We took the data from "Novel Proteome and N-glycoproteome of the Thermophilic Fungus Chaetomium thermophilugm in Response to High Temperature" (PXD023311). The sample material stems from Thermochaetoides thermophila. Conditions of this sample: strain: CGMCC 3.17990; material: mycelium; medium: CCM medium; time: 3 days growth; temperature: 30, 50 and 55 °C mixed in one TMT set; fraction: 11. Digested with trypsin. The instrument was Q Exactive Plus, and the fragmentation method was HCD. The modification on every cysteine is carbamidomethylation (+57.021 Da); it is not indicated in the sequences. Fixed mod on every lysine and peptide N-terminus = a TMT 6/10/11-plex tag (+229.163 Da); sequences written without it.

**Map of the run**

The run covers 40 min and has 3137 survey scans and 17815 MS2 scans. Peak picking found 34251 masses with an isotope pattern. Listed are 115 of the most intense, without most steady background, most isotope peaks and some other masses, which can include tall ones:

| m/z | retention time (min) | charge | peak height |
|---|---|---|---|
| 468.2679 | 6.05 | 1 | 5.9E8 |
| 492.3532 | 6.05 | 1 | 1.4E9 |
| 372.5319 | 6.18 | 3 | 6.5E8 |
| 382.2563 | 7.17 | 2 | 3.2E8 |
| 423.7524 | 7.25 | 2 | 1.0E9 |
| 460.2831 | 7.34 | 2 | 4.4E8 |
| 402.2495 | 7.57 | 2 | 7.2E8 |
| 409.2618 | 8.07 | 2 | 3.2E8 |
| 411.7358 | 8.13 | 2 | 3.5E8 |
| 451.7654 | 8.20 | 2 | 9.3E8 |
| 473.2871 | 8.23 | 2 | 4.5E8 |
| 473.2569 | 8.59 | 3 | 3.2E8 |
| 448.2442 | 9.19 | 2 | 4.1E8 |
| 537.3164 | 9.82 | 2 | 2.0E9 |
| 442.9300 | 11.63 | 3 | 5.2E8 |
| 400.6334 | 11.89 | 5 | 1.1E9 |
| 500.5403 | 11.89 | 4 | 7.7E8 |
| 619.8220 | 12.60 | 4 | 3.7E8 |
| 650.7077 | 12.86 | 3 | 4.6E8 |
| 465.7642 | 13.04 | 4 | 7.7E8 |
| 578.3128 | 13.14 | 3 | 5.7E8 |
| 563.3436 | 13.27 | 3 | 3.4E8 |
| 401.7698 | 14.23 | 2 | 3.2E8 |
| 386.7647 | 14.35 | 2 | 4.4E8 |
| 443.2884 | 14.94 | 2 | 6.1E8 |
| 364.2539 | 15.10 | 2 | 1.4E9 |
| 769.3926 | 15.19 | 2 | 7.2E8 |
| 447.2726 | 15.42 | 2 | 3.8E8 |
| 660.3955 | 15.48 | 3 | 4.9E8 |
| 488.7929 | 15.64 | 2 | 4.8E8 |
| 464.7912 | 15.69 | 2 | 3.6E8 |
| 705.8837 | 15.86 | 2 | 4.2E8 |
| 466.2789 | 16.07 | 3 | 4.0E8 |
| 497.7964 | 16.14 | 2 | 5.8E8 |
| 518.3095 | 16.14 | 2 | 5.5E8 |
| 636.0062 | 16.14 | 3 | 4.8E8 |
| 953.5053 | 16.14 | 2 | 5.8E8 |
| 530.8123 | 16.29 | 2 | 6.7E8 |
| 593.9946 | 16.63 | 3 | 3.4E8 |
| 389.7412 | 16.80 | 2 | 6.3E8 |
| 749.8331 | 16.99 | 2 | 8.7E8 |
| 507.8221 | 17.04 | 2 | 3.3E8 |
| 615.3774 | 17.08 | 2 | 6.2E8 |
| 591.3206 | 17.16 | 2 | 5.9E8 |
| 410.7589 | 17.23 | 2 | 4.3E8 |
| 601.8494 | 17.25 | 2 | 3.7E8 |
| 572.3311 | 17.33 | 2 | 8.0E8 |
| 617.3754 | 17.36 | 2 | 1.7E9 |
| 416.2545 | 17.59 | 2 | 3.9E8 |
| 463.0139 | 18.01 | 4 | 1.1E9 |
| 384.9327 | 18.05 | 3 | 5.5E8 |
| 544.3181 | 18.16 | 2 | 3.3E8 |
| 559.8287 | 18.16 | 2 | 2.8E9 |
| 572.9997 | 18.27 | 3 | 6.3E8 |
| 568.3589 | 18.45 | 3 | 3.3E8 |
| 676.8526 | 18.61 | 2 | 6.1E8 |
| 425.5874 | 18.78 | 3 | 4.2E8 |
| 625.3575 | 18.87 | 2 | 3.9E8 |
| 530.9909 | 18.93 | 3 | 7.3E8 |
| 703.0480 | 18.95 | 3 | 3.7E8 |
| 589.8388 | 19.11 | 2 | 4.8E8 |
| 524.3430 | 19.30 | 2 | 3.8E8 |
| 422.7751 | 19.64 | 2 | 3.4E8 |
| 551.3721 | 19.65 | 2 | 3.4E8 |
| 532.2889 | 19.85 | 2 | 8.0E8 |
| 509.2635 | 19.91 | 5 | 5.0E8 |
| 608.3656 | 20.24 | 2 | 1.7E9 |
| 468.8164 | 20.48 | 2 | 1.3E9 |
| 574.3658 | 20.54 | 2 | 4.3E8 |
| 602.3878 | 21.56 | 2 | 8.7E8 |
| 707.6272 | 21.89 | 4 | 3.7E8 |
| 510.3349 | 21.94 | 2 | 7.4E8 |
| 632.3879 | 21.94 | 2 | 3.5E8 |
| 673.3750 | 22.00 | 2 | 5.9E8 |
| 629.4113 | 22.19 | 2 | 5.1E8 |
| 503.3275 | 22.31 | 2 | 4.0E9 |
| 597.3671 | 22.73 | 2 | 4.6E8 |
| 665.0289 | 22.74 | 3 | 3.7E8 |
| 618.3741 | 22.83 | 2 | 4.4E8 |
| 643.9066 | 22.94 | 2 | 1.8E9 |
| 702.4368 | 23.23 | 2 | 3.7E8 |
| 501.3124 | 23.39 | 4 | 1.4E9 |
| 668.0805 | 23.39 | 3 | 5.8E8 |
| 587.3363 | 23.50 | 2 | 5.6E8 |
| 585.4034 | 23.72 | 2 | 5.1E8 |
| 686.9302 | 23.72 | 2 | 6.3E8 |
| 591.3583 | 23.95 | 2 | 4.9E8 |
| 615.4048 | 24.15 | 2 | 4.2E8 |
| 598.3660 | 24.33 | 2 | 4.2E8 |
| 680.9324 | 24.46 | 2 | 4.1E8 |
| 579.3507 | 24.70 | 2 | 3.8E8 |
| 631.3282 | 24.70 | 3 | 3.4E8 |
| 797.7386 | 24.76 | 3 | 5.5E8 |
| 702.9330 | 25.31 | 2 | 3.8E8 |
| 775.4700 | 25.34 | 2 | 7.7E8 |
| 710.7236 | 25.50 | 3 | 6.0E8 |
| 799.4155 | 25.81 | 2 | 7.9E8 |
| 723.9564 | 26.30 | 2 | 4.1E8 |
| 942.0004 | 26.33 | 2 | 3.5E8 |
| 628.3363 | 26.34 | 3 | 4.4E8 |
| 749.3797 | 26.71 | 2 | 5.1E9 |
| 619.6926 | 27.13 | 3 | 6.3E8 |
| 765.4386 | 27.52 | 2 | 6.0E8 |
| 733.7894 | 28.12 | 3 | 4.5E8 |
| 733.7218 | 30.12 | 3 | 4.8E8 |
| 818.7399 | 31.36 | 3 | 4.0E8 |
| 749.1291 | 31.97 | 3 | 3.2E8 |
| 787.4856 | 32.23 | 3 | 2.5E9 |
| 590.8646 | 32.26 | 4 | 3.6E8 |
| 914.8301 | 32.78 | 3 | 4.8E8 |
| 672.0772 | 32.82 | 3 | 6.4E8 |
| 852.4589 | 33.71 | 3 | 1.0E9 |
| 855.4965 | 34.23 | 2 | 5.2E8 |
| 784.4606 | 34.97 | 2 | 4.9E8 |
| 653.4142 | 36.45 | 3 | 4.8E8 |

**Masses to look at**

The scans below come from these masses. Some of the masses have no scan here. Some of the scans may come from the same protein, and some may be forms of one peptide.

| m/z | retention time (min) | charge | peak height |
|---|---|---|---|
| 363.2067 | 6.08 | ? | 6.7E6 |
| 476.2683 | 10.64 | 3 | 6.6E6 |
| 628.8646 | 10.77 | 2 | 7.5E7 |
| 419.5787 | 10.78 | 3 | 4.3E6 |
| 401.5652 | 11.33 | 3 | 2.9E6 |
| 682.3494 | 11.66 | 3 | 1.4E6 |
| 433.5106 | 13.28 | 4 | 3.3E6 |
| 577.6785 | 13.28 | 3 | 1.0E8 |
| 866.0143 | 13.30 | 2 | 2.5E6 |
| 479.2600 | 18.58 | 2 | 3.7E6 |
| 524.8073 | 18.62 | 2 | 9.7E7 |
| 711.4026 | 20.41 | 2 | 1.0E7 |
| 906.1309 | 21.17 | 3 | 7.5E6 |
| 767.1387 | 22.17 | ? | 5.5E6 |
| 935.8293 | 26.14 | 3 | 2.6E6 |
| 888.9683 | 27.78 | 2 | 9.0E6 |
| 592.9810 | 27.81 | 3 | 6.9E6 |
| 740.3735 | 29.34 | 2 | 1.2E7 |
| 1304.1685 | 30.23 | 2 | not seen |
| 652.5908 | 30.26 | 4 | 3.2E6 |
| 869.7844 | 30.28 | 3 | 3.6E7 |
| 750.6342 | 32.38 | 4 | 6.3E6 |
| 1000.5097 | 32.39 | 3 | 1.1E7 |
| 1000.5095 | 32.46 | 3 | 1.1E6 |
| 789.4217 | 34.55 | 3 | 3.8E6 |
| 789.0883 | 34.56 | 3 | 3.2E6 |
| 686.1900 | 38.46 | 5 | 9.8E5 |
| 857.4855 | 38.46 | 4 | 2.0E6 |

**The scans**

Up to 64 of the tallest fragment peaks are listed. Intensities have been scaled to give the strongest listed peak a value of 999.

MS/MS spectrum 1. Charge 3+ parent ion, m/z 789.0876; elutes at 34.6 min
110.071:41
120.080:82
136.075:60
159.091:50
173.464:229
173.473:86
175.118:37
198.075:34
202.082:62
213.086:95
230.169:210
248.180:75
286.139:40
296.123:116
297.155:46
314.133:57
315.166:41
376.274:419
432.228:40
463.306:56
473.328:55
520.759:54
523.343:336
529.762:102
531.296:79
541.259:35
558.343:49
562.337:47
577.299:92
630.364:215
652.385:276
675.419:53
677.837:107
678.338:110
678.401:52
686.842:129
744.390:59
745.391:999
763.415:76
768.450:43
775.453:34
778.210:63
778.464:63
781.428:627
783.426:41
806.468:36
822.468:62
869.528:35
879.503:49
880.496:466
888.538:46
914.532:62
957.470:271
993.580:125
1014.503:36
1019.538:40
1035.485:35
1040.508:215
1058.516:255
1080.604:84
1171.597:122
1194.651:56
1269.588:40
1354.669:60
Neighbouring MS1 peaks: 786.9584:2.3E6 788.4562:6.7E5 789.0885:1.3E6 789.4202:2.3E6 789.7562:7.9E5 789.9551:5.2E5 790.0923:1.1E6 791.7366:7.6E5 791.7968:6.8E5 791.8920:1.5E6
Fragment matches: 376.274 y1 +K, 523.343 y2 +F, 652.385 y3 +E, 781.428 y4 +E, 880.496 y5 +V, 993.580 y6 +L, 1080.604 y7 +S, 1194.651 y8 +N, 432.228 b2 +SD, 531.296 b3 +V, 630.364 b4 +V, 745.391 b5 +D, 957.470 b7 +PD, 1058.516 b8 +T, 1171.597 b9 +L, 763.415 y4-H2O, 1040.508 b8-H2O, 1354.669 b11-H2O, 202.082 internal NS, 213.086 internal DP, 296.123 internal PDT-H2O, 297.155 internal LNS-H2O, 314.133 internal PDT, 315.166 internal LNS, 541.259 internal PDTLN, 120.080 imm F, 230.169 cleaved tag
Peptide candidates:
1. SDVVDPDTLNSLVEEFK | high, 99%
Protein: Mitochondrial GTPase mss1-like protein (CTHT_0061680, G0SFD7, Chaetomium thermophilum)

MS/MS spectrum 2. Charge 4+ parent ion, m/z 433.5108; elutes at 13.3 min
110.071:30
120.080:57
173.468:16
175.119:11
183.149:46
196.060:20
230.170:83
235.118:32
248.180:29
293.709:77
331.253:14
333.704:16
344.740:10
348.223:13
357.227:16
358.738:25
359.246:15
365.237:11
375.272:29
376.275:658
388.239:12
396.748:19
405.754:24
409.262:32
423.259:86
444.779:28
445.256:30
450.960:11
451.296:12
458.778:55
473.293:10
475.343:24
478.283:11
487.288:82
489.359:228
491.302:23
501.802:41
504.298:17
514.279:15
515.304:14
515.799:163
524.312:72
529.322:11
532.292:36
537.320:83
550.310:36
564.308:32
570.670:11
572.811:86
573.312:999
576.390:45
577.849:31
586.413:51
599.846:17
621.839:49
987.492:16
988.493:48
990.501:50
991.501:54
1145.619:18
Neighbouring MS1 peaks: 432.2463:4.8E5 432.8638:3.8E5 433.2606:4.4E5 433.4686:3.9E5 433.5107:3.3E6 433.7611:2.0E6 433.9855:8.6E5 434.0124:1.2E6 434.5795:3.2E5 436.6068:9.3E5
Fragment matches: 376.275 y1 +K, 489.359 y2 +L, 586.413 y3 +P, 293.709 y3²⁺, 358.738 b2²⁺ +KE, 423.259 b3²⁺ +E, 458.778 b4²⁺ +A, 487.288 b5²⁺ +G, 515.799 b6²⁺ +G, 1145.619 b7 +D, 573.312 b7²⁺, 621.839 b8²⁺ +P, 359.246 y1-NH3, 478.283 b5-H2O²⁺, 564.308 b7-H2O²⁺, 230.170 cleaved tag
Peptide candidates:
1. KEEAGGDPLK | high, 99%
Protein: RNA recognition motif-containing protein (CTHT_0044440, G0S940, Chaetomium thermophilum)

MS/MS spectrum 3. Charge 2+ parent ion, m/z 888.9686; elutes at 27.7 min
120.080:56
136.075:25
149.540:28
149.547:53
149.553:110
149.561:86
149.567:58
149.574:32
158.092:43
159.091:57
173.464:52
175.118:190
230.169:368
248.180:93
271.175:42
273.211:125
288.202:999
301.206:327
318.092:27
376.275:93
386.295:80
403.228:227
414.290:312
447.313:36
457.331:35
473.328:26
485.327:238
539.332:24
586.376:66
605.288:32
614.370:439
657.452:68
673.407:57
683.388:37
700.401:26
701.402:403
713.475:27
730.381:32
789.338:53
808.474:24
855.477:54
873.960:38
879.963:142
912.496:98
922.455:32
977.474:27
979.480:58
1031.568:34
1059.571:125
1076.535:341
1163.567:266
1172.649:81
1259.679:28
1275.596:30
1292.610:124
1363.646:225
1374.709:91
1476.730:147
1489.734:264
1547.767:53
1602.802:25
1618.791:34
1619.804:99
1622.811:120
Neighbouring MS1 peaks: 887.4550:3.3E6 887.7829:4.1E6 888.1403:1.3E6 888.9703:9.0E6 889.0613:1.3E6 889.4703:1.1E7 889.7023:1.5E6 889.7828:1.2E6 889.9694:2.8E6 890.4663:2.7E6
Fragment matches: 175.118 y1 +R, 288.202 y2 +L, 403.228 y3 +D, 605.288 y5 +SD, 922.455 y8 +GFL, 979.480 y9 +G, 1076.535 y10 +P, 1163.567 y11 +S, 1292.610 y12 +E, 1363.646 y13 +A, 1476.730 y14 +L, 301.206 b1 +A, 414.290 b2 +L, 485.327 b3 +A, 614.370 b4 +E, 701.402 b5 +S, 855.477 b7 +PG, 912.496 b8 +G, 1059.571 b9 +F, 1172.649 b10 +L, 1259.679 b11 +S, 1374.709 b12 +D, 1489.734 b13 +D, 158.092 y1-NH3, 271.175 y2-NH3, 683.388 b5-H2O, 273.211 a1, 386.295 a2, 457.331 a3, 586.376 a4, 673.407 a5, 1031.568 a9, 879.963 precursor-H2O²⁺, 318.092 internal SDD, 120.080 imm F, 230.169 cleaved tag
Peptide candidates:
1. ALAESPGGFLSDDLR | high, 99%
Protein: Rab GTPase activator-like protein (CTHT_0029820, G0S8G7, Chaetomium thermophilum)

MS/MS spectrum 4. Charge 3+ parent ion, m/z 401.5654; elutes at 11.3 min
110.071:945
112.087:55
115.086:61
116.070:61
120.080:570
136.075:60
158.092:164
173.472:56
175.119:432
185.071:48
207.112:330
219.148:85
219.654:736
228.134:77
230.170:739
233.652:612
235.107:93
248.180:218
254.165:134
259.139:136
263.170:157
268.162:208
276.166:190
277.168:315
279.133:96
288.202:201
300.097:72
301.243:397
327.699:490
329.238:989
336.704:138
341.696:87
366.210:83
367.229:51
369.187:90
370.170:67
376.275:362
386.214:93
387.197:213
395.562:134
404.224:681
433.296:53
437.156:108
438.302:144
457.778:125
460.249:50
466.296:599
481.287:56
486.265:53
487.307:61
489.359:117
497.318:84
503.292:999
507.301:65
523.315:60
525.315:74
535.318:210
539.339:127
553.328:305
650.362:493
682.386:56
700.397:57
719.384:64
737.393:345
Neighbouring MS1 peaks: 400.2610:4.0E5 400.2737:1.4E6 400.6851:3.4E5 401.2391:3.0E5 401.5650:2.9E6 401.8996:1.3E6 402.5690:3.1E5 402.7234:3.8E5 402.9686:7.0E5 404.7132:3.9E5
Fragment matches: 175.119 y1 +R, 276.166 y2 +T, 404.224 y3 +Q, 503.292 y4 +V, 650.362 y5 +F, 737.393 y6 +S, 329.238 b1 +V, 466.296 b2 +H, 233.652 b2²⁺, 553.328 b3 +S, 277.168 b3²⁺, 700.397 b4 +F, 158.092 y1-NH3, 259.139 y2-NH3, 386.214 y3-H2O, 387.197 y3-NH3, 486.265 y4-NH3, 719.384 y6-H2O, 535.318 b3-H2O, 268.162 b3-H2O²⁺, 682.386 b4-H2O, 341.696 b4-H2O²⁺, 301.243 a1, 438.302 a2, 395.562 precursor-H2O³⁺, 207.112 internal SF-CO, 228.134 internal VQ, 235.107 internal SF, 110.071 imm H, 112.087 imm R-NH3, 120.080 imm F, 230.170 cleaved tag
Peptide candidates:
1. VHSFVQTR | high, 99%
Protein: Uncharacterized protein (CTHT_0066800, G0SGL9, Chaetomium thermophilum)

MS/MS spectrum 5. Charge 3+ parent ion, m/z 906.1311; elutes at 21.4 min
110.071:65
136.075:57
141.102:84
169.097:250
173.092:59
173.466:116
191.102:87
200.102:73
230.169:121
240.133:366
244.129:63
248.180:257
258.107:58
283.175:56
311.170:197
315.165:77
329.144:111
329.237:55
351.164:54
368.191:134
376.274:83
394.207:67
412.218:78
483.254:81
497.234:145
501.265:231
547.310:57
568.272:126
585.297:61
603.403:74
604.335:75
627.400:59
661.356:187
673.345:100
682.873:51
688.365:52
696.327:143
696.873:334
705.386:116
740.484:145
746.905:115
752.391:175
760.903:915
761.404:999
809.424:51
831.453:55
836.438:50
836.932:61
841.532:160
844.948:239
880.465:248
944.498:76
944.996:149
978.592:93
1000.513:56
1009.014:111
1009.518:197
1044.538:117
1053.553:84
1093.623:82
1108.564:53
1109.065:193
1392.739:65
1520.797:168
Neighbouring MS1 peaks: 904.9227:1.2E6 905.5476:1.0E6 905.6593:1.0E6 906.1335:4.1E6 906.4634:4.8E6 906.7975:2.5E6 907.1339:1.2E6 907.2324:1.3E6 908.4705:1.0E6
Fragment matches: 191.102 y2 +TA, 501.265 y6, 329.237 b1 +V, 627.400 b4 +LNA, 740.484 b5 +L, 841.532 b6 +T, 978.592 b7 +H, 1093.623 b8 +N[Deamidated], 547.310 b8²⁺, 604.335 b9²⁺ +N, 661.356 b10²⁺ +N, 1392.739 b11 +A, 696.873 b11²⁺, 1520.797 b12 +Q, 760.903 b12²⁺, 809.424 b13²⁺ +P, 844.948 b14²⁺ +A, 880.465 b15²⁺ +A, 944.498 b16²⁺ +Q, 1009.014 b17²⁺ +E, 1044.538 b18²⁺ +A, 1108.564 b19²⁺ +Q, 173.092 y2-H2O, 244.129 y3-H2O, 315.165 y4-H2O, 483.254 y6-H2O, 688.365 b11-NH3²⁺, 752.391 b12-NH3²⁺, 836.438 b14-NH3²⁺, 141.102 internal PA-CO, 169.097 internal PA, 200.102 internal AQ, 240.133 internal PAA, 258.107 internal QE, 311.170 internal PAAA, 329.144 internal AQE, 368.191 internal AQPA, 412.218 internal PAAAT, 497.234 internal PAAQE, 568.272 internal PAAQEA, 110.071 imm H, 230.169 cleaved tag, 761.404 b12²⁺ M+1, 836.932 b14-NH3²⁺ M+1, 944.996 b16²⁺ M+1, 1009.518 b17²⁺ M+1
Peptide candidates:
1. VLNALTHN[Deamidated]NNAQPAAQEAQPAAATA | high, 98%
Protein: RNA recognition motif-containing protein (CTHT_0044440, G0S940, Chaetomium thermophilum)

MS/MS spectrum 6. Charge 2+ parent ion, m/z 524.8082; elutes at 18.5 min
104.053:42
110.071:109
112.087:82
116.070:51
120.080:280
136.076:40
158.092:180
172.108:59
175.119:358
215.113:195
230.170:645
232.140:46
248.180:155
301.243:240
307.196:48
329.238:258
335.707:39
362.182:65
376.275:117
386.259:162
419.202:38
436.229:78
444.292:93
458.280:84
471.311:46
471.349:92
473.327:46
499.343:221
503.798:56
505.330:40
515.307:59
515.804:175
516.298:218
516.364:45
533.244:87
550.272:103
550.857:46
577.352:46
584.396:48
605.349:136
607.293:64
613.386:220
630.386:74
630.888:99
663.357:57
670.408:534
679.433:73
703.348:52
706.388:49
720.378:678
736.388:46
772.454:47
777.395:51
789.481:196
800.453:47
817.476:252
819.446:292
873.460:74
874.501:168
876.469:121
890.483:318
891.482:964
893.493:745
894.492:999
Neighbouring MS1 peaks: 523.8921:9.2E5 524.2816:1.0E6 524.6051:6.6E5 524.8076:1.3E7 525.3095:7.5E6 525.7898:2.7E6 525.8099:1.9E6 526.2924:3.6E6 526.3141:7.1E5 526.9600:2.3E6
Fragment matches: 175.119 y1 +R, 232.140 y2 +G, 436.229 y4 +GF, 550.272 y5 +N, 663.357 y6 +I, 720.378 y7 +G, 329.238 b1 +V, 386.259 b2 +G, 499.343 b3 +I, 613.386 b4 +N, 670.408 b5 +G, 817.476 b6 +F, 874.501 b7 +G, 158.092 y1-NH3, 215.113 y2-NH3, 362.182 y3-NH3, 419.202 y4-NH3, 533.244 y5-NH3, 703.348 y7-NH3, 800.453 b6-NH3, 301.243 a1, 471.349 a3, 789.481 a6, 515.804 precursor-H2O²⁺, 516.298 precursor-NH3²⁺, 112.087 imm R-NH3, 120.080 imm F, 230.170 cleaved tag
Peptide candidates:
1. VGINGFGR | high, 99%
Protein: Glyceraldehyde-3-phosphate dehydrogenase (CTHT_0004880, G0RXZ8, Chaetomium thermophilum)

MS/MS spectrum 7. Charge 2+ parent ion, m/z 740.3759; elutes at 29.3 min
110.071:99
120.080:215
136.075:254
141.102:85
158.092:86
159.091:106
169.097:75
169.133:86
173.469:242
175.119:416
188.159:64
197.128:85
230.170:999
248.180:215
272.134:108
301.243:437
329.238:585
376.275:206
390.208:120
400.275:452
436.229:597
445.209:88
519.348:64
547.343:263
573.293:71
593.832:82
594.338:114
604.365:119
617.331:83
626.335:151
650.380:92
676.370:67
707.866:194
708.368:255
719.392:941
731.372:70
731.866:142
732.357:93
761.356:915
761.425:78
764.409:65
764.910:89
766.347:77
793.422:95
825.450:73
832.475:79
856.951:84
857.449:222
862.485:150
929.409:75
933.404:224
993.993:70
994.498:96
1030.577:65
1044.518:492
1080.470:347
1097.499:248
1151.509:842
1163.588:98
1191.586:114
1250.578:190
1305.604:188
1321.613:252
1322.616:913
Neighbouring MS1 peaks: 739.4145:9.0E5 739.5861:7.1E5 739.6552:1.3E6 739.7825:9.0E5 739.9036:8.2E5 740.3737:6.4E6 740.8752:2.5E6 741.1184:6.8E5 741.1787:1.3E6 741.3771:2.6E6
Fragment matches: none made
Peptide candidates: none found

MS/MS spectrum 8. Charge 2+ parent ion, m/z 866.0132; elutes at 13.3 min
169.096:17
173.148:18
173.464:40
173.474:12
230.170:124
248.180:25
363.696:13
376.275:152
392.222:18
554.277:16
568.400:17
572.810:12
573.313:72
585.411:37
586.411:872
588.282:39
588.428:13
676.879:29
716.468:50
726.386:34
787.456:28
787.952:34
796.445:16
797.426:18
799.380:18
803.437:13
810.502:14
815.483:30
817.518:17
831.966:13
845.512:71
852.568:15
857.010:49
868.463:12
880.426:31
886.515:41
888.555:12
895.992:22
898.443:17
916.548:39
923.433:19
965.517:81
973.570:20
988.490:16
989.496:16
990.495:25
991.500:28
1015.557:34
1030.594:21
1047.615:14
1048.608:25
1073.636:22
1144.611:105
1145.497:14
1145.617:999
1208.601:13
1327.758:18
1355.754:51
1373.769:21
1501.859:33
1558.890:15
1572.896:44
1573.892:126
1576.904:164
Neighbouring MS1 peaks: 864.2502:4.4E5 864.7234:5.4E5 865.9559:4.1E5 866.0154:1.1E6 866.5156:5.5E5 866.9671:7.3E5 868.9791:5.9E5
The same neutral mass as scan 2, in a different charge state and at about the same time. Recurring here: that scan's b7, b7²⁺, y1 and y3.
Fragment matches: 376.275 y1 +K, 586.411 y3 +PL, 815.483 y6 +GGD, 886.515 y7 +A, 1015.557 y8 +E, 1144.611 y9 +E, 572.810 y9²⁺, 716.468 b2 +KE, 845.512 b3 +E, 916.548 b4 +A, 973.570 b5 +G, 1030.594 b6 +G, 1145.617 b7 +D, 573.313 b7²⁺, 1355.754 b9 +PL, 568.400 y3-H2O, 817.518 a3, 888.555 a4, 1327.758 a9, 857.010 precursor-H2O²⁺, 230.170 cleaved tag
Peptide candidates:
1. KEEAGGDPLK | high, 99%
Protein: RNA recognition motif-containing protein (CTHT_0044440, G0S940, Chaetomium thermophilum)

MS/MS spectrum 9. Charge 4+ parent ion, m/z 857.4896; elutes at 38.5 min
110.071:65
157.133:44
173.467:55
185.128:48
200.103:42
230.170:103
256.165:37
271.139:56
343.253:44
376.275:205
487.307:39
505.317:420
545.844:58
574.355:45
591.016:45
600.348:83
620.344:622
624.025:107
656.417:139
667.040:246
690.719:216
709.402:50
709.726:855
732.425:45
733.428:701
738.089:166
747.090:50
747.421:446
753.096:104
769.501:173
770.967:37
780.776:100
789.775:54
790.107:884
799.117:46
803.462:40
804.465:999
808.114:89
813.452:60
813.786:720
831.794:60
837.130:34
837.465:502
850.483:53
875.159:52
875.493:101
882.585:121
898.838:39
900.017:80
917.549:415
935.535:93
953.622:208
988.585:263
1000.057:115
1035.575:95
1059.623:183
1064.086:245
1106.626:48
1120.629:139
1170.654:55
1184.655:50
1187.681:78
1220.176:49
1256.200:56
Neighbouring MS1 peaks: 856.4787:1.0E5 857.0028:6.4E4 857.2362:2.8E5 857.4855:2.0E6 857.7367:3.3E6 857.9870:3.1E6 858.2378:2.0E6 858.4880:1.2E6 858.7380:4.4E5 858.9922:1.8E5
Fragment matches: 376.275 y1 +K, 505.317 y2 +E, 620.344 y3 +D, 733.428 y4 +L, 804.465 y5 +A, 917.549 y6 +I, 988.585 y7 +A, 1059.623 y8 +A, 1187.681 y9 +Q, 487.307 y2-H2O, 1170.654 y9-NH3, 256.165 internal AAI, 271.139 internal QAA, 110.071 imm H, 230.170 cleaved tag
Peptide candidates:
1. ARILAEILAHGYCVAEAGIQAAIALDEK picked at isotope +2 | fairly high, 90%
Protein: RNA recognition motif-containing protein (CTHT_0044440, G0S940, Chaetomium thermophilum)

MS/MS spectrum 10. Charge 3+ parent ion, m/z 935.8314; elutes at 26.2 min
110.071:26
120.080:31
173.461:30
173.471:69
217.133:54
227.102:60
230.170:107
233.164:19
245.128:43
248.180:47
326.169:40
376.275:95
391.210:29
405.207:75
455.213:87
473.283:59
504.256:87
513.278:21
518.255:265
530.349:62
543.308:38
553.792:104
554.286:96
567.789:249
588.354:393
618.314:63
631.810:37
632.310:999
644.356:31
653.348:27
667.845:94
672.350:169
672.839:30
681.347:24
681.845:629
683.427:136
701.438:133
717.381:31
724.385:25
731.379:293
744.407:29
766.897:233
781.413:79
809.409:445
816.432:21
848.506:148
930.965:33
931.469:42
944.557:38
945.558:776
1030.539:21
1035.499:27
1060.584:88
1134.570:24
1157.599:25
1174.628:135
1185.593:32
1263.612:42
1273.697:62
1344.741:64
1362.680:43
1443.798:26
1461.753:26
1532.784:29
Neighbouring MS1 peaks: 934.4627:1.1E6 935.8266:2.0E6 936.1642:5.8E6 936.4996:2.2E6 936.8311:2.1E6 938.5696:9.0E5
Fragment matches: 376.275 y1 +K, 588.354 y3 +E[Dehydrated]T, 701.438 y4 +I, 848.506 y5 +F, 945.558 y6 +P, 473.283 y6²⁺, 1060.584 y7 +D, 1174.628 y8 +N, 1273.697 y9 +V, 1344.741 y10 +A, 1443.798 y11 +V, 543.308 b3 +NAQ, 672.350 b4 +E, 809.409 b5 +H, 405.207 b5²⁺, 1035.499 b7 +PE, 518.255 b7²⁺, 1134.570 b8 +V, 567.789 b8²⁺, 1263.612 b9 +E, 632.310 b9²⁺, 1362.680 b10 +V, 681.845 b10²⁺, 1461.753 b11 +V, 731.379 b11²⁺, 1532.784 b12 +A, 766.897 b12²⁺, 816.432 b13²⁺ +V, 930.965 b15²⁺ +ND, 683.427 y4-H2O, 1157.599 y8-NH3, 672.839 b10-H2O²⁺, 644.356 a4, 781.413 a5, 217.133 internal PF-CO, 227.102 internal PE, 245.128 internal PF, 326.169 internal PEV, 455.213 internal PEVE, 653.348 internal PEVEVV, 110.071 imm H, 120.080 imm F, 230.170 cleaved tag, 931.469 b15²⁺ M+1
Peptide candidates:
1. NAQEHPEVEVVAVNDPFIE[Dehydrated]TK | fairly high, 85%
2. NAQEHPEVEVVAVNDPFIET[Dehydrated]K | very low, 5%
Positional isomers that this scan does not fully resolve.
Protein: Glyceraldehyde-3-phosphate dehydrogenase (CTHT_0004880, G0RXZ8, Chaetomium thermophilum)

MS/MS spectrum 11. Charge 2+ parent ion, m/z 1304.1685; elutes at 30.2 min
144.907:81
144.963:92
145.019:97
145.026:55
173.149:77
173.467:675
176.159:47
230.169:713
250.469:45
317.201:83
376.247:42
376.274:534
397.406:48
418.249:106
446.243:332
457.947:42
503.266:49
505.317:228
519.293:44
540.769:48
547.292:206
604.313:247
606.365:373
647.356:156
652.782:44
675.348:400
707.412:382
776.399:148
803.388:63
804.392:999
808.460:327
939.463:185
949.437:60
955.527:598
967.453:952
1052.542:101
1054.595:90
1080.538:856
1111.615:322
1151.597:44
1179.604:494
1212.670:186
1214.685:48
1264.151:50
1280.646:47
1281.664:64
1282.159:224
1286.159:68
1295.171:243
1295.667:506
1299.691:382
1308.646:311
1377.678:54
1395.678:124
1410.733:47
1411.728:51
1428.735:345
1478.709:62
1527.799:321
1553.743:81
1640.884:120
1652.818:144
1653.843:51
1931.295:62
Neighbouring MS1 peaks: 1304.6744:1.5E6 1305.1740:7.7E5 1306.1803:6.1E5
Fragment matches: 376.274 y1 +K, 505.317 y2 +E, 606.365 y3 +T, 707.412 y4 +T, 808.460 y5 +T, 955.527 y6 +F, 1054.595 y7 +V, 1111.615 y8 +G, 1212.670 y9 +T, 1299.691 y10 +S, 1428.735 y11 +E, 1527.799 y12 +V, 1640.884 y13 +I, 317.201 b1 +S, 446.243 b2 +E, 547.292 b3 +T, 604.313 b4 +G, 675.348 b5 +A, 804.392 b6 +E, 967.453 b7 +Y, 1080.538 b8 +I, 1179.604 b9 +V, 1308.646 b10 +E, 1395.678 b11 +S, 1553.743 b13 +TG, 1652.818 b14 +V, 1410.733 y11-H2O, 949.437 b7-H2O, 1377.678 b11-H2O, 1478.709 b12-H2O, 418.249 a2, 519.293 a3, 647.356 a5, 776.399 a6, 939.463 a7, 1052.542 a8, 1280.646 a10, 1295.171 precursor-H2O²⁺, 1295.667 precursor-NH3²⁺, 230.169 cleaved tag, 1411.728 y11-H2O M+1
Peptide candidates:
1. SETGAEYIVESTGVFTTTEK | high, 99%
Protein: Glyceraldehyde-3-phosphate dehydrogenase (CTHT_0004880, G0RXZ8, Chaetomium thermophilum)

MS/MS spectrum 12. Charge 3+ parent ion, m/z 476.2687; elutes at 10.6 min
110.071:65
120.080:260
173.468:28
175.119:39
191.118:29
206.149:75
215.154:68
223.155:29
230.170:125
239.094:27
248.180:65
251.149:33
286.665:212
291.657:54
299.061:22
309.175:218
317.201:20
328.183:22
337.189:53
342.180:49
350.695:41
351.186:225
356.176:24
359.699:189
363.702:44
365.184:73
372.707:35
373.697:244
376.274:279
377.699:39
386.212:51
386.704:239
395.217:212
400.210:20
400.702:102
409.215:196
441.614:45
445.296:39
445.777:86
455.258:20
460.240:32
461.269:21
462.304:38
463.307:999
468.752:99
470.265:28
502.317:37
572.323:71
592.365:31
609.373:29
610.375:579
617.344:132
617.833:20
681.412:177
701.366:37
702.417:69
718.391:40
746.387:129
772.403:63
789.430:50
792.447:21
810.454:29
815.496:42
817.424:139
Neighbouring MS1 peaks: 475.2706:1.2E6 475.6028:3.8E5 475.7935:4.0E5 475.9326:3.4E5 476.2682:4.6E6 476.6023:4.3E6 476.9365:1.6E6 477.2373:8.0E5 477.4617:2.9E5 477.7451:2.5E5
Fragment matches: 376.274 y1 +K, 463.307 y2 +S, 572.323 b3 +LND, 445.296 y2-H2O, 223.155 y2-H2O²⁺, 470.265 precursor-H2O³⁺, 230.170 cleaved tag
Peptide candidates:
1. LNDGATYSK | fairly high, 90%
Protein: Putative cleft lip and palate protein (CTHT_0028230, G0S7I2, Chaetomium thermophilum)

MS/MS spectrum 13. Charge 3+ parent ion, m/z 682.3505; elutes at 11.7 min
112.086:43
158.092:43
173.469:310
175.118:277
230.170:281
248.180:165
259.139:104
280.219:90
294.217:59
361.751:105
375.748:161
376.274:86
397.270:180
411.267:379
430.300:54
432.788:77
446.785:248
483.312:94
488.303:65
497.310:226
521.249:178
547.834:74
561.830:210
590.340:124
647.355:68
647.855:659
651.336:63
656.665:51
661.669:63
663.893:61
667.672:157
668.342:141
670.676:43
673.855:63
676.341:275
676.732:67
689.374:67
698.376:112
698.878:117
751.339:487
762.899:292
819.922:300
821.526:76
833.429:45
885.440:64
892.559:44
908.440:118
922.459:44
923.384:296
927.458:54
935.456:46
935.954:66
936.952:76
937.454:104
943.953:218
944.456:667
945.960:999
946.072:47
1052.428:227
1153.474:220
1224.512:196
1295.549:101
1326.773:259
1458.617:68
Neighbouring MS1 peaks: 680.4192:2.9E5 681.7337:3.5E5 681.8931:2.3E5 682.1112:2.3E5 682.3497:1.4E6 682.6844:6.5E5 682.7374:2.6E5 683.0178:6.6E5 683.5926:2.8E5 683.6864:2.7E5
Fragment matches: 175.118 y1 +R, 521.249 y4 +NMT, 751.339 y6 +TE, 923.384 y8 +GD, 1052.428 y9 +E, 1153.474 y10 +T, 1224.512 y11 +A, 1295.549 y12 +A, 1458.617 y13 +Y, 294.217 b1²⁺ +K, 375.748 b2²⁺ +Y, 821.526 b3 +A, 411.267 b3²⁺, 892.559 b4 +A, 446.785 b4²⁺, 497.310 b5²⁺ +T, 561.830 b6²⁺ +E, 590.340 b7²⁺ +G, 647.855 b8²⁺ +D, 698.376 b9²⁺ +T, 762.899 b10²⁺ +E, 819.922 b11²⁺ +N, 885.440 b12²⁺ +M, 158.092 y1-NH3, 259.139 y2-NH3, 488.303 b5-H2O²⁺, 689.374 b9-H2O²⁺, 927.458 b13-NH3²⁺, 676.341 precursor-H2O³⁺, 112.086 imm R-NH3, 230.170 cleaved tag, 698.878 b9²⁺ M+1
Peptide candidates:
1. KYAATEGDTENMTR | high, 99%
Protein: Proteasome subunit beta (CTHT_0003730, G0RZP8, Chaetomium thermophilum)

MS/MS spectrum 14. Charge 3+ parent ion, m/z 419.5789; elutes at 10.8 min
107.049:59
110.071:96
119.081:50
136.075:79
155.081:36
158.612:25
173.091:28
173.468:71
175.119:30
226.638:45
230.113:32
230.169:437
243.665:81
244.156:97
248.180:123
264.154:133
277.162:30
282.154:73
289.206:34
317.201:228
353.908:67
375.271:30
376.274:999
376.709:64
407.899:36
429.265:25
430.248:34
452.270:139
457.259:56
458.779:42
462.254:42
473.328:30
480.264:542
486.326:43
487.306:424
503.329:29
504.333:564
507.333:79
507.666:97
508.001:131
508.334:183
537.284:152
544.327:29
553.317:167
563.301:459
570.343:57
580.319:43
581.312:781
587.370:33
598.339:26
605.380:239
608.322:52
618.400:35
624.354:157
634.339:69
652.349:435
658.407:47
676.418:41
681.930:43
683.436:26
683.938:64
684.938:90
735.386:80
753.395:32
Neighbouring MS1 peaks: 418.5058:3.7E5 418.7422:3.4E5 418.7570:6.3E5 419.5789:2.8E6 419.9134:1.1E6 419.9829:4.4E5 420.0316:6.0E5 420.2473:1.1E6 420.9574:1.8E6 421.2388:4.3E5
Fragment matches: 376.274 y1 +K, 504.333 y2 +Q, 605.380 y3 +T, 676.418 y4 +A, 317.201 b1 +S, 480.264 b2 +Y, 581.312 b3 +T, 652.349 b4 +A, 753.395 b5 +T, 486.326 y2-H2O, 487.306 y2-NH3, 244.156 y2-NH3²⁺, 587.370 y3-H2O, 658.407 y4-H2O, 462.254 b2-H2O, 563.301 b3-H2O, 634.339 b4-H2O, 735.386 b5-H2O, 289.206 a1, 452.270 a2, 553.317 a3, 624.354 a4, 155.081 internal TA-H2O, 173.091 internal TA, 230.113 internal TQ, 136.075 imm Y, 230.169 cleaved tag
Peptide candidates:
1. SYTATQK | high, 99%
Protein: Glyceraldehyde-3-phosphate dehydrogenase (CTHT_0004880, G0RXZ8, Chaetomium thermophilum)

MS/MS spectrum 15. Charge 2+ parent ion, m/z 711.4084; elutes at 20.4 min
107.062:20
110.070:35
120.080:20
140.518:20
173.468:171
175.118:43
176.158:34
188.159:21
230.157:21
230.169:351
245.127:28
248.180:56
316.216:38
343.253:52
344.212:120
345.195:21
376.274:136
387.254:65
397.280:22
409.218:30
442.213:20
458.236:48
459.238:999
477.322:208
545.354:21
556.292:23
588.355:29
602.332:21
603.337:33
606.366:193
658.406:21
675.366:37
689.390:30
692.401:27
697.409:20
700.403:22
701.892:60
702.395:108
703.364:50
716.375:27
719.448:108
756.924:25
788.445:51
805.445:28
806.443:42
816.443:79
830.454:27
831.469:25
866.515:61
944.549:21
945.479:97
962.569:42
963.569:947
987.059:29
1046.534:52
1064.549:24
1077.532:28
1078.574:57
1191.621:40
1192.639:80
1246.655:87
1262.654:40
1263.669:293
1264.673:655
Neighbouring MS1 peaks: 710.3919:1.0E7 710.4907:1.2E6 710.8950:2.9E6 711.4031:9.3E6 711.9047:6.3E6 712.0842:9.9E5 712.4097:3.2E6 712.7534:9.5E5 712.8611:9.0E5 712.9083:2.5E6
Fragment matches: 376.274 y1 +K, 477.322 y2 +T, 606.366 y3 +E, 719.448 y4 +I, 866.515 y5 +F, 963.569 y6 +P, 344.212 b1 +N, 459.238 b2 +D, 556.292 b3 +P, 703.364 b4 +F, 816.443 b5 +I, 945.479 b6 +E, 1046.534 b7 +T, 588.355 y3-H2O, 442.213 b2-NH3, 316.216 a1, 675.366 a4, 788.445 a5, 702.395 precursor-H2O²⁺, 245.127 internal PF, 120.080 imm F, 230.169 cleaved tag
Peptide candidates:
1. NDPFIETK | fairly high, 90%
Protein: Glyceraldehyde-3-phosphate dehydrogenase (CTHT_0004880, G0RXZ8, Chaetomium thermophilum)

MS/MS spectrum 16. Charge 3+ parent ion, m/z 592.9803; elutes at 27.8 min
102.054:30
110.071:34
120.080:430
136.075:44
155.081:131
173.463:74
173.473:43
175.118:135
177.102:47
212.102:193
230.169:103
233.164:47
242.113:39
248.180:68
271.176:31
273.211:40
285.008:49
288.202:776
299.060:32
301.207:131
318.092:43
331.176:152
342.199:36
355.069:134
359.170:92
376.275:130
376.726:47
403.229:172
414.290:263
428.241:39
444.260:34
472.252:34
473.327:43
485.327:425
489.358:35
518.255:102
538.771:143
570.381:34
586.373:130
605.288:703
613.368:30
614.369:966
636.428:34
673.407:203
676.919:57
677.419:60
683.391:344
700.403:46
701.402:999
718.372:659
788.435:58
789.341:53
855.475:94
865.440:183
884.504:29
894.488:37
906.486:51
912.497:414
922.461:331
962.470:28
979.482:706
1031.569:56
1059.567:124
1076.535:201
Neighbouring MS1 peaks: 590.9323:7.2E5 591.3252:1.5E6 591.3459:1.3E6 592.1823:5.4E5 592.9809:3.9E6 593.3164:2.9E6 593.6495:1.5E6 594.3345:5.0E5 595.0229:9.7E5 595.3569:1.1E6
Same neutral mass as scan 3, in a different charge state and at about the same time. The peaks in common include scan 3's b9, y1, y2, y3, y5, y8, y9 and y10.
Fragment matches: 175.118 y1 +R, 288.202 y2 +L, 403.229 y3 +D, 518.255 y4 +D, 605.288 y5 +S, 718.372 y6 +L, 865.440 y7 +F, 922.461 y8 +G, 979.482 y9 +G, 1076.535 y10 +P, 538.771 y10²⁺, 301.207 b1 +A, 414.290 b2 +L, 485.327 b3 +A, 614.369 b4 +E, 701.402 b5 +S, 855.475 b7 +PG, 912.497 b8 +G, 1059.567 b9 +F, 271.176 y2-NH3, 683.391 b5-H2O, 894.488 b8-H2O, 273.211 a1, 586.373 a4, 673.407 a5, 884.504 a8, 1031.569 a9, 155.081 internal PG, 212.102 internal PGG, 242.113 internal SPG, 318.092 internal SDD, 359.170 internal PGGF, 472.252 internal PGGFL, 102.054 imm E, 120.080 imm F, 230.169 cleaved tag
Peptide candidates:
1. ALAESPGGFLSDDLR | high, 99%
Protein: Rab GTPase activator-like protein (CTHT_0029820, G0S8G7, Chaetomium thermophilum)

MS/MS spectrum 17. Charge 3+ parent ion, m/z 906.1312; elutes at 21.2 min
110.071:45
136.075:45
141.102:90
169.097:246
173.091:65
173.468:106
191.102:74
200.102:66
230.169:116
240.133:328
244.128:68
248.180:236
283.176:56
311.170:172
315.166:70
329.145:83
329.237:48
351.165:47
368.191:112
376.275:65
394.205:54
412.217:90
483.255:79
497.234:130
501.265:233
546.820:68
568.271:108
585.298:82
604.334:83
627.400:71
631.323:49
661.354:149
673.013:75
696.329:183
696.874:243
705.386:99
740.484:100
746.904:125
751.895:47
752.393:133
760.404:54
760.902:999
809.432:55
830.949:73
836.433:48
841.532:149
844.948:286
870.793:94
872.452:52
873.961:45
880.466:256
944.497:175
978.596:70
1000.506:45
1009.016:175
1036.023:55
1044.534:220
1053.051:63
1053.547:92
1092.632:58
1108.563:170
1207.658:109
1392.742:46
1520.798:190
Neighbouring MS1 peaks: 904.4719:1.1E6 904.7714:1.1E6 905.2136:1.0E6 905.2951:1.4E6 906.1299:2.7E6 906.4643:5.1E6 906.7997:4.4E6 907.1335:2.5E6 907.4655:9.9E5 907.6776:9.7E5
Same precursor as scan 5 and at about the same time. A modification may sit on another residue here, which would move the fragments between the two sites. The peaks in common include that scan's b14²⁺, b15²⁺, b16²⁺, b17²⁺, b18²⁺, b19²⁺, y2 and y6.
Fragment matches: 191.102 y2 +TA, 501.265 y6, 329.237 b1 +V, 627.400 b4 +LNA, 740.484 b5 +L, 841.532 b6 +T, 978.596 b7 +H, 1092.632 b8 +N, 546.820 b8²⁺, 1207.658 b9 +N[Deamidated], 604.334 b9²⁺, 661.354 b10²⁺ +N, 1392.742 b11 +A, 696.874 b11²⁺, 1520.798 b12 +Q, 760.902 b12²⁺, 809.432 b13²⁺ +P, 844.948 b14²⁺ +A, 880.466 b15²⁺ +A, 944.497 b16²⁺ +Q, 1009.016 b17²⁺ +E, 1044.534 b18²⁺ +A, 1108.563 b19²⁺ +Q, 173.091 y2-H2O, 244.128 y3-H2O, 315.166 y4-H2O, 483.255 y6-H2O, 751.895 b12-H2O²⁺, 752.393 b12-NH3²⁺, 836.433 b14-NH3²⁺, 1000.506 b17-NH3²⁺, 1036.023 b18-NH3²⁺, 141.102 internal PA-CO, 169.097 internal PA, 200.102 internal AQ, 240.133 internal PAA, 311.170 internal PAAA, 329.145 internal AQE, 368.191 internal AQPA, 412.217 internal PAAAT, 497.234 internal PAAQE, 568.271 internal PAAQEA, 110.071 imm H, 230.169 cleaved tag
Peptide candidates:
1. VLNALTHNN[Deamidated]NAQPAAQEAQPAAATA | high, 98%
Protein: RNA recognition motif-containing protein (CTHT_0044440, G0S940, Chaetomium thermophilum)

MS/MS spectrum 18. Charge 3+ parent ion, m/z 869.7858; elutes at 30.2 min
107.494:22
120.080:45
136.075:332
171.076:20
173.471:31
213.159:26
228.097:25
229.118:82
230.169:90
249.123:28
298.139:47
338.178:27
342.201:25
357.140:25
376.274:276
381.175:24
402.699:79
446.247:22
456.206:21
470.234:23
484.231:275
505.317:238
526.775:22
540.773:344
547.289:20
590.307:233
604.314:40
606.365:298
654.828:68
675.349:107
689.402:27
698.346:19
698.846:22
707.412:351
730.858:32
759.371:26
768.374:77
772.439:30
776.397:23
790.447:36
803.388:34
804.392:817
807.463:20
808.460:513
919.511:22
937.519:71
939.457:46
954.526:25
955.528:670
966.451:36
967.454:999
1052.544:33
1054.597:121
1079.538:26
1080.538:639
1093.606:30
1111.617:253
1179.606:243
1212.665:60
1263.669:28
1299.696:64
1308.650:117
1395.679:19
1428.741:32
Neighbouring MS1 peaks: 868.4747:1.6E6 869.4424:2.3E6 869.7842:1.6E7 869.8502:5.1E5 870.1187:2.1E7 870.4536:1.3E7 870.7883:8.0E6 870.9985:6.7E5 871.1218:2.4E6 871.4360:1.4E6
The same neutral mass as scan 11, in a different charge state and at about the same time. Recurring here: scan 11's y4, y5, y6, y7, y8, y9, y10 and y11.
Fragment matches: 376.274 y1 +K, 505.317 y2 +E, 606.365 y3 +T, 707.412 y4 +T, 808.460 y5 +T, 955.528 y6 +F, 1054.597 y7 +V, 1111.617 y8 +G, 1212.665 y9 +T, 1299.696 y10 +S, 1428.741 y11 +E, 446.247 b2 +SE, 547.289 b3 +T, 604.314 b4 +G, 675.349 b5 +A, 804.392 b6 +E, 967.454 b7 +Y, 1080.538 b8 +I, 1179.606 b9 +V, 1308.650 b10 +E, 1395.679 b11 +S, 689.402 y4-H2O, 790.447 y5-H2O, 937.519 y6-H2O, 1093.606 y8-H2O, 776.397 a6, 939.457 a7, 1052.544 a8, 213.159 internal IV, 229.118 internal VE, 249.123 internal FT, 342.201 internal IVE, 120.080 imm F, 136.075 imm Y, 230.169 cleaved tag
Peptide candidates:
1. SETGAEYIVESTGVFTTTEK | high, 99%
Protein: Glyceraldehyde-3-phosphate dehydrogenase (CTHT_0004880, G0RXZ8, Chaetomium thermophilum)

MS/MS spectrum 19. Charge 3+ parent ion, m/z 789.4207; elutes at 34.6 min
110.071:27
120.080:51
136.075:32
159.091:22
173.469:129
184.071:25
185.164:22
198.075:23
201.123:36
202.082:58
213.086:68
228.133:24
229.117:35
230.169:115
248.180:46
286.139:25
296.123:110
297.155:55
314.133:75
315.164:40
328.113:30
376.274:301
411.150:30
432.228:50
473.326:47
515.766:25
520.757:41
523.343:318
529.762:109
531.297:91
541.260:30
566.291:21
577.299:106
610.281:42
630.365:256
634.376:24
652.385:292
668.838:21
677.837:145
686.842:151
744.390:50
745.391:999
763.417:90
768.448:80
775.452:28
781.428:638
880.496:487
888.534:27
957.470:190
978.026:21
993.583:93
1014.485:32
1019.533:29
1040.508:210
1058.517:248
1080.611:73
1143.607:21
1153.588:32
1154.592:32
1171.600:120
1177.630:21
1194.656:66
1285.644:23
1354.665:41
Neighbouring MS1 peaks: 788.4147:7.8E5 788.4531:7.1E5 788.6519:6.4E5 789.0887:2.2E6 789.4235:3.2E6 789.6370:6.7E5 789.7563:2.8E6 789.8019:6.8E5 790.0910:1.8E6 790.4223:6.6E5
Fragment matches: 376.274 y1 +K, 523.343 y2 +F, 652.385 y3 +E, 781.428 y4 +E, 880.496 y5 +V, 993.583 y6 +L, 1080.611 y7 +S, 1194.656 y8 +N, 432.228 b2 +SD, 531.297 b3 +V, 630.365 b4 +V, 745.391 b5 +D, 957.470 b7 +PD, 1058.517 b8 +T, 1171.600 b9 +L, 1285.644 b10 +N, 634.376 y3-H2O, 763.417 y4-H2O, 1177.630 y8-NH3, 1040.508 b8-H2O, 1153.588 b9-H2O, 1354.665 b11-H2O, 1143.607 a9, 184.071 internal NS-H2O, 201.123 internal SL, 202.082 internal NS, 213.086 internal DP, 228.133 internal LN, 229.117 internal VE, 296.123 internal PDT-H2O, 297.155 internal LNS-H2O, 314.133 internal PDT, 315.164 internal LNS, 328.113 internal DPD, 541.260 internal PDTLN, 120.080 imm F, 230.169 cleaved tag, 1154.592 b9-H2O M+1
Peptide candidates:
1. SDVVDPDTLNSLVEEFK picked at isotope +1 | high, 99%
Protein: Mitochondrial GTPase mss1-like protein (CTHT_0061680, G0SFD7, Chaetomium thermophilum)

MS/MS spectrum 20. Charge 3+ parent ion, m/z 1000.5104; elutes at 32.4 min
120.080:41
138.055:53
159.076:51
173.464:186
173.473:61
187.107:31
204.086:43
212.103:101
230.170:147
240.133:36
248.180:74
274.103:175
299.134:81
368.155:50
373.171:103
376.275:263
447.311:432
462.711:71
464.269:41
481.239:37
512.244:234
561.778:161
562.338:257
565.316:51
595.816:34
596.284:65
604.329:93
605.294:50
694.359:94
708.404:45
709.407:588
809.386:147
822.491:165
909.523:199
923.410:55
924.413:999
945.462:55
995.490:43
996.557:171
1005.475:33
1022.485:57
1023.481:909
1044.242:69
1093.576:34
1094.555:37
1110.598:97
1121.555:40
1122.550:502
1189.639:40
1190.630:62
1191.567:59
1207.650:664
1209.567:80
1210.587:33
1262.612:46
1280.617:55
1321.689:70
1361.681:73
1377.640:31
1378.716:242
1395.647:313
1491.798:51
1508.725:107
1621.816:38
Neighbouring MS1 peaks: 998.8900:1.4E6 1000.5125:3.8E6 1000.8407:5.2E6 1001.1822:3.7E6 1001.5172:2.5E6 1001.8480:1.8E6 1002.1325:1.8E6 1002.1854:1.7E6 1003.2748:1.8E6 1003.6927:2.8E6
Fragment matches: 376.275 y1 +K, 447.311 y2 +A, 562.338 y3 +D, 709.407 y4 +F, 822.491 y5 +I, 909.523 y6 +S, 996.557 y7 +S, 1110.598 y8 +N, 1207.650 y9 +P, 604.329 y9²⁺, 1321.689 y10 +N, 1378.716 y11 +G, 1491.798 y12 +L, 464.269 b2 +AY, 565.316 b3 +T, 694.359 b4 +E, 809.386 b5 +D, 924.413 b6 +D, 1023.481 b7 +V, 1122.550 b8 +V, 1280.617 b10 +SA, 1395.647 b11 +D, 1508.725 b12 +L, 1621.816 b13 +L, 1093.576 y8-NH3, 1189.639 y9-H2O, 1190.630 y9-NH3, 595.816 y9-NH3²⁺, 1361.681 y11-NH3, 1005.475 b7-H2O, 1191.567 b9-H2O, 1262.612 b10-H2O, 1377.640 b11-H2O, 995.490 a7, 1094.555 a8, 159.076 internal SA, 187.107 internal VS, 212.103 internal NP, 274.103 internal SAD, 299.134 internal PNS, 373.171 internal VSAD, 120.080 imm F, 230.170 cleaved tag
Peptide candidates:
1. AYTEDDVVSADLLGNPNSSIFDAK | high, 99%
Protein: Glyceraldehyde-3-phosphate dehydrogenase (CTHT_0004880, G0RXZ8, Chaetomium thermophilum)

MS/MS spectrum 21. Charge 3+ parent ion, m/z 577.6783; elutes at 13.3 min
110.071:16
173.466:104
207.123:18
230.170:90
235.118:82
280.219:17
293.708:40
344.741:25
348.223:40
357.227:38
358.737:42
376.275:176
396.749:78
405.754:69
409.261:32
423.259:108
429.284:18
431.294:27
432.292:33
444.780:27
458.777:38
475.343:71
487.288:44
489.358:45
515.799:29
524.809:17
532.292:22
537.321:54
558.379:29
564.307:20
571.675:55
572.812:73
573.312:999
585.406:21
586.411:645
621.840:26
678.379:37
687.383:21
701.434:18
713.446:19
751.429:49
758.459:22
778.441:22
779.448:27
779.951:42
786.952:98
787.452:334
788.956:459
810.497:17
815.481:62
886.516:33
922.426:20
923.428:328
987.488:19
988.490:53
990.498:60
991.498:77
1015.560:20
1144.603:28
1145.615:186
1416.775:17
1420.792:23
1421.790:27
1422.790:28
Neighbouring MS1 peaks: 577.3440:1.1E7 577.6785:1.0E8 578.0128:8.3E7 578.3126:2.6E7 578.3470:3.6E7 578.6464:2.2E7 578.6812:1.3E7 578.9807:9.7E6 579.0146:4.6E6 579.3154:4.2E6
Same neutral mass as scan 2, at another charge and at about the same time. Shared peaks include scan 2's b6²⁺, b7, b7²⁺, b8²⁺, y1, y2, y3 and y3²⁺.
Fragment matches: 376.275 y1 +K, 489.358 y2 +L, 586.411 y3 +P, 293.708 y3²⁺, 701.434 y4 +D, 758.459 y5 +G, 815.481 y6 +G, 886.516 y7 +A, 1015.560 y8 +E, 1144.603 y9 +E, 358.737 b2²⁺ +KE, 423.259 b3²⁺ +E, 458.777 b4²⁺ +A, 487.288 b5²⁺ +G, 515.799 b6²⁺ +G, 1145.615 b7 +D, 573.312 b7²⁺, 621.840 b8²⁺ +P, 678.379 b9²⁺ +L, 564.307 b7-H2O²⁺, 571.675 precursor-H2O³⁺, 230.170 cleaved tag
Peptide candidates:
1. KEEAGGDPLK | high, 99%
Protein: RNA recognition motif-containing protein (CTHT_0044440, G0S940, Chaetomium thermophilum)
Likely interfering peptide: GTGSFEDPHTVK, charge 3, m/z 578.31; its peaks: 475.343 y2, 532.292 b4, 713.446 y4, 810.497 y5, 923.428 b7

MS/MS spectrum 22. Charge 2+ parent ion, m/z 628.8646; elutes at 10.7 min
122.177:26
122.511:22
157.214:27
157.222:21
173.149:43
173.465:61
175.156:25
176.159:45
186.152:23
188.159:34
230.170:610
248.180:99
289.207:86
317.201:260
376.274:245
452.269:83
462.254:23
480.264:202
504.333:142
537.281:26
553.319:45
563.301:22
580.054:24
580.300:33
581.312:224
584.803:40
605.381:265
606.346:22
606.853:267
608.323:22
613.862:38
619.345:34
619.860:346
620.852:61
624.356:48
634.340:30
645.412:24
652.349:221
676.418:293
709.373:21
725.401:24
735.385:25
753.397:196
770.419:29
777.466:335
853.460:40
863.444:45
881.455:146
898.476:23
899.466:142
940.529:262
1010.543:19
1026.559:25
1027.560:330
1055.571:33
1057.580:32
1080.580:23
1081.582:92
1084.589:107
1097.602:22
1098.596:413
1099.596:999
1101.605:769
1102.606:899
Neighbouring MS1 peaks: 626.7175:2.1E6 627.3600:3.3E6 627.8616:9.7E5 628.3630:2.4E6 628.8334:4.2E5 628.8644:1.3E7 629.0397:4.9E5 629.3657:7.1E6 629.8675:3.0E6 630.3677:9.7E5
Same neutral mass as scan 14, in a different charge state and at about the same time. Recurring here: that scan's b2, b3, b4, b5, y1, y2, y3 and y4.
Fragment matches: 376.274 y1 +K, 504.333 y2 +Q, 605.381 y3 +T, 676.418 y4 +A, 777.466 y5 +T, 940.529 y6 +Y, 317.201 b1 +S, 480.264 b2 +Y, 581.312 b3 +T, 652.349 b4 +A, 753.397 b5 +T, 881.455 b6 +Q, 462.254 b2-H2O, 563.301 b3-H2O, 634.340 b4-H2O, 735.385 b5-H2O, 863.444 b6-H2O, 289.207 a1, 452.269 a2, 553.319 a3, 624.356 a4, 725.401 a5, 853.460 a6, 619.860 precursor-H2O²⁺, 230.170 cleaved tag
Peptide candidates:
1. SYTATQK | high, 99%
Protein: Glyceraldehyde-3-phosphate dehydrogenase (CTHT_0004880, G0RXZ8, Chaetomium thermophilum)

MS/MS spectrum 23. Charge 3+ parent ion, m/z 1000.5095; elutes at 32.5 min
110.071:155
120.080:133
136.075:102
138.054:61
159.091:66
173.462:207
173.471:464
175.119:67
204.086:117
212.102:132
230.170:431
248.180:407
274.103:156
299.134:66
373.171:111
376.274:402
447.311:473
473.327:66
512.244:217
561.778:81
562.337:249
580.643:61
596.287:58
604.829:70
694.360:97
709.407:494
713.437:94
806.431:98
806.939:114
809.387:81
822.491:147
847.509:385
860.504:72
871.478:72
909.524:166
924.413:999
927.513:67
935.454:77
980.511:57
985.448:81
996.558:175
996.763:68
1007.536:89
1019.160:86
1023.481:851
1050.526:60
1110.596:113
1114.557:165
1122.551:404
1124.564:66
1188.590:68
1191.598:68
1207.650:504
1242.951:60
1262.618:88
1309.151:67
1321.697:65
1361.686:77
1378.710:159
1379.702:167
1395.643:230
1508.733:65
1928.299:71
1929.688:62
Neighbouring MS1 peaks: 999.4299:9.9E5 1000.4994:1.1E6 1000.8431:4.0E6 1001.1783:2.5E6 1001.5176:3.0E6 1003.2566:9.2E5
The same precursor as scan 20 and at about the same time. Recurring here: that scan's y4, y5, y6, y7, y8, y9, y10 and y11.
Fragment matches: 376.274 y1 +K, 447.311 y2 +A, 562.337 y3 +D, 709.407 y4 +F, 822.491 y5 +I, 909.524 y6 +S, 996.558 y7 +S, 1110.596 y8 +N, 1207.650 y9 +P, 1321.697 y10 +N, 1378.710 y11 +G, 694.360 b4, 809.387 b5 +D, 924.413 b6 +D, 1023.481 b7 +V, 1122.551 b8 +V, 1395.643 b11 +SAD, 1508.733 b12 +L, 1361.686 y11-NH3, 980.511 y17-NH3²⁺, 1262.618 b10-H2O, 212.102 internal NP, 274.103 internal SAD, 299.134 internal PNS, 373.171 internal VSAD, 120.080 imm F, 136.075 imm Y, 230.170 cleaved tag, 1379.702 y11 M+1
Peptide candidates:
1. AYTEDDVVSADLLGNPNSSIFDAK | high, 99%
Protein: Glyceraldehyde-3-phosphate dehydrogenase (CTHT_0004880, G0RXZ8, Chaetomium thermophilum)

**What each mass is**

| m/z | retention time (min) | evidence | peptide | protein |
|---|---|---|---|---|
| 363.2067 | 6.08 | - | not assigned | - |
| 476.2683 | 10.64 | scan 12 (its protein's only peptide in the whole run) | LNDGATYSK | Putative cleft lip and palate protein (G0S7I2) (rests on one peptide) |
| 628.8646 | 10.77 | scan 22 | SYTATQK | Glyceraldehyde-3-phosphate dehydrogenase (G0RXZ8) |
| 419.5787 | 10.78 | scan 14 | SYTATQK | Glyceraldehyde-3-phosphate dehydrogenase (G0RXZ8) |
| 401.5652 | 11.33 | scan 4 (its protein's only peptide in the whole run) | VHSFVQTR | Uncharacterized protein (G0SGL9) (rests on one peptide) |
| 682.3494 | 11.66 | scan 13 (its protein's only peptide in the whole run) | KYAATEGDTENMTR | Proteasome subunit beta (G0RZP8) (rests on one peptide) |
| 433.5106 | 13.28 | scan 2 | KEEAGGDPLK | RNA recognition motif-containing protein (G0S940) |
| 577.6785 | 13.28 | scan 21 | KEEAGGDPLK | RNA recognition motif-containing protein (G0S940) |
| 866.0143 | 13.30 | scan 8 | KEEAGGDPLK | RNA recognition motif-containing protein (G0S940) |
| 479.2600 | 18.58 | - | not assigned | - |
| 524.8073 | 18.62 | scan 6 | VGINGFGR | Glyceraldehyde-3-phosphate dehydrogenase (G0RXZ8) |
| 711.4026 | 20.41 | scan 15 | NDPFIETK | Glyceraldehyde-3-phosphate dehydrogenase (G0RXZ8) |
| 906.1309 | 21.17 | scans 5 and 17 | VLNALTHNN[Deamidated]NAQPAAQEAQPAAATA | RNA recognition motif-containing protein (G0S940) |
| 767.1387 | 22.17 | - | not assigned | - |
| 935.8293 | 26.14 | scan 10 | NAQEHPEVEVVAVNDPFIE[Dehydrated]TK (site uncertain) | Glyceraldehyde-3-phosphate dehydrogenase (G0RXZ8) |
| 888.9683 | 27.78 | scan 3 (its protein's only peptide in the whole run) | ALAESPGGFLSDDLR | Rab GTPase activator-like protein (G0S8G7) (rests on one peptide) |
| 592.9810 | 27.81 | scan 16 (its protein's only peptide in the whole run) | ALAESPGGFLSDDLR | Rab GTPase activator-like protein (G0S8G7) (rests on one peptide) |
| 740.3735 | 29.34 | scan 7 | not assigned | - |
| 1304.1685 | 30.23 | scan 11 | SETGAEYIVESTGVFTTTEK | Glyceraldehyde-3-phosphate dehydrogenase (G0RXZ8) |
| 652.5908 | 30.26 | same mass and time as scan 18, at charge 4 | SETGAEYIVESTGVFTTTEK | Glyceraldehyde-3-phosphate dehydrogenase (G0RXZ8) |
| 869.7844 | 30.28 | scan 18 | SETGAEYIVESTGVFTTTEK | Glyceraldehyde-3-phosphate dehydrogenase (G0RXZ8) |
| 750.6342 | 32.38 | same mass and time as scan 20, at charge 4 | AYTEDDVVSADLLGNPNSSIFDAK | Glyceraldehyde-3-phosphate dehydrogenase (G0RXZ8) |
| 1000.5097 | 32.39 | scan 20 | AYTEDDVVSADLLGNPNSSIFDAK | Glyceraldehyde-3-phosphate dehydrogenase (G0RXZ8) |
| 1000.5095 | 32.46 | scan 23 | AYTEDDVVSADLLGNPNSSIFDAK | Glyceraldehyde-3-phosphate dehydrogenase (G0RXZ8) |
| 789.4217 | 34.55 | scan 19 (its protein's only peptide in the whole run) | SDVVDPDTLNSLVEEFK picked at isotope +1 | Mitochondrial GTPase mss1-like protein (G0SFD7) (rests on one peptide) |
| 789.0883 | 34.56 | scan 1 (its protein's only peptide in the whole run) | SDVVDPDTLNSLVEEFK | Mitochondrial GTPase mss1-like protein (G0SFD7) (rests on one peptide) |
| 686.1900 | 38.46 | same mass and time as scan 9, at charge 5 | ARILAEILAHGYCVAEAGIQAAIALDEK picked at isotope +2 | RNA recognition motif-containing protein (G0S940) |
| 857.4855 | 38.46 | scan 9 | ARILAEILAHGYCVAEAGIQAAIALDEK picked at isotope +2 | RNA recognition motif-containing protein (G0S940) |

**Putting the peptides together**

- Scans 2, 5, 8, 9, 17 and 21: 3 peptides of RNA recognition motif-containing protein (CTHT_0044440, G0S940, Chaetomium thermophilum). These scans cover residues 107-134, 220-229 and 242-266 of its 266 residues.
- Scans 6, 10, 11, 14, 15, 18, 20, 22 and 23: 6 peptides of Glyceraldehyde-3-phosphate dehydrogenase (CTHT_0004880, G0RXZ8, Chaetomium thermophilum). These scans cover residues 5-12, 20-40, 87-106, 179-185 and 274-297 of its 338 residues.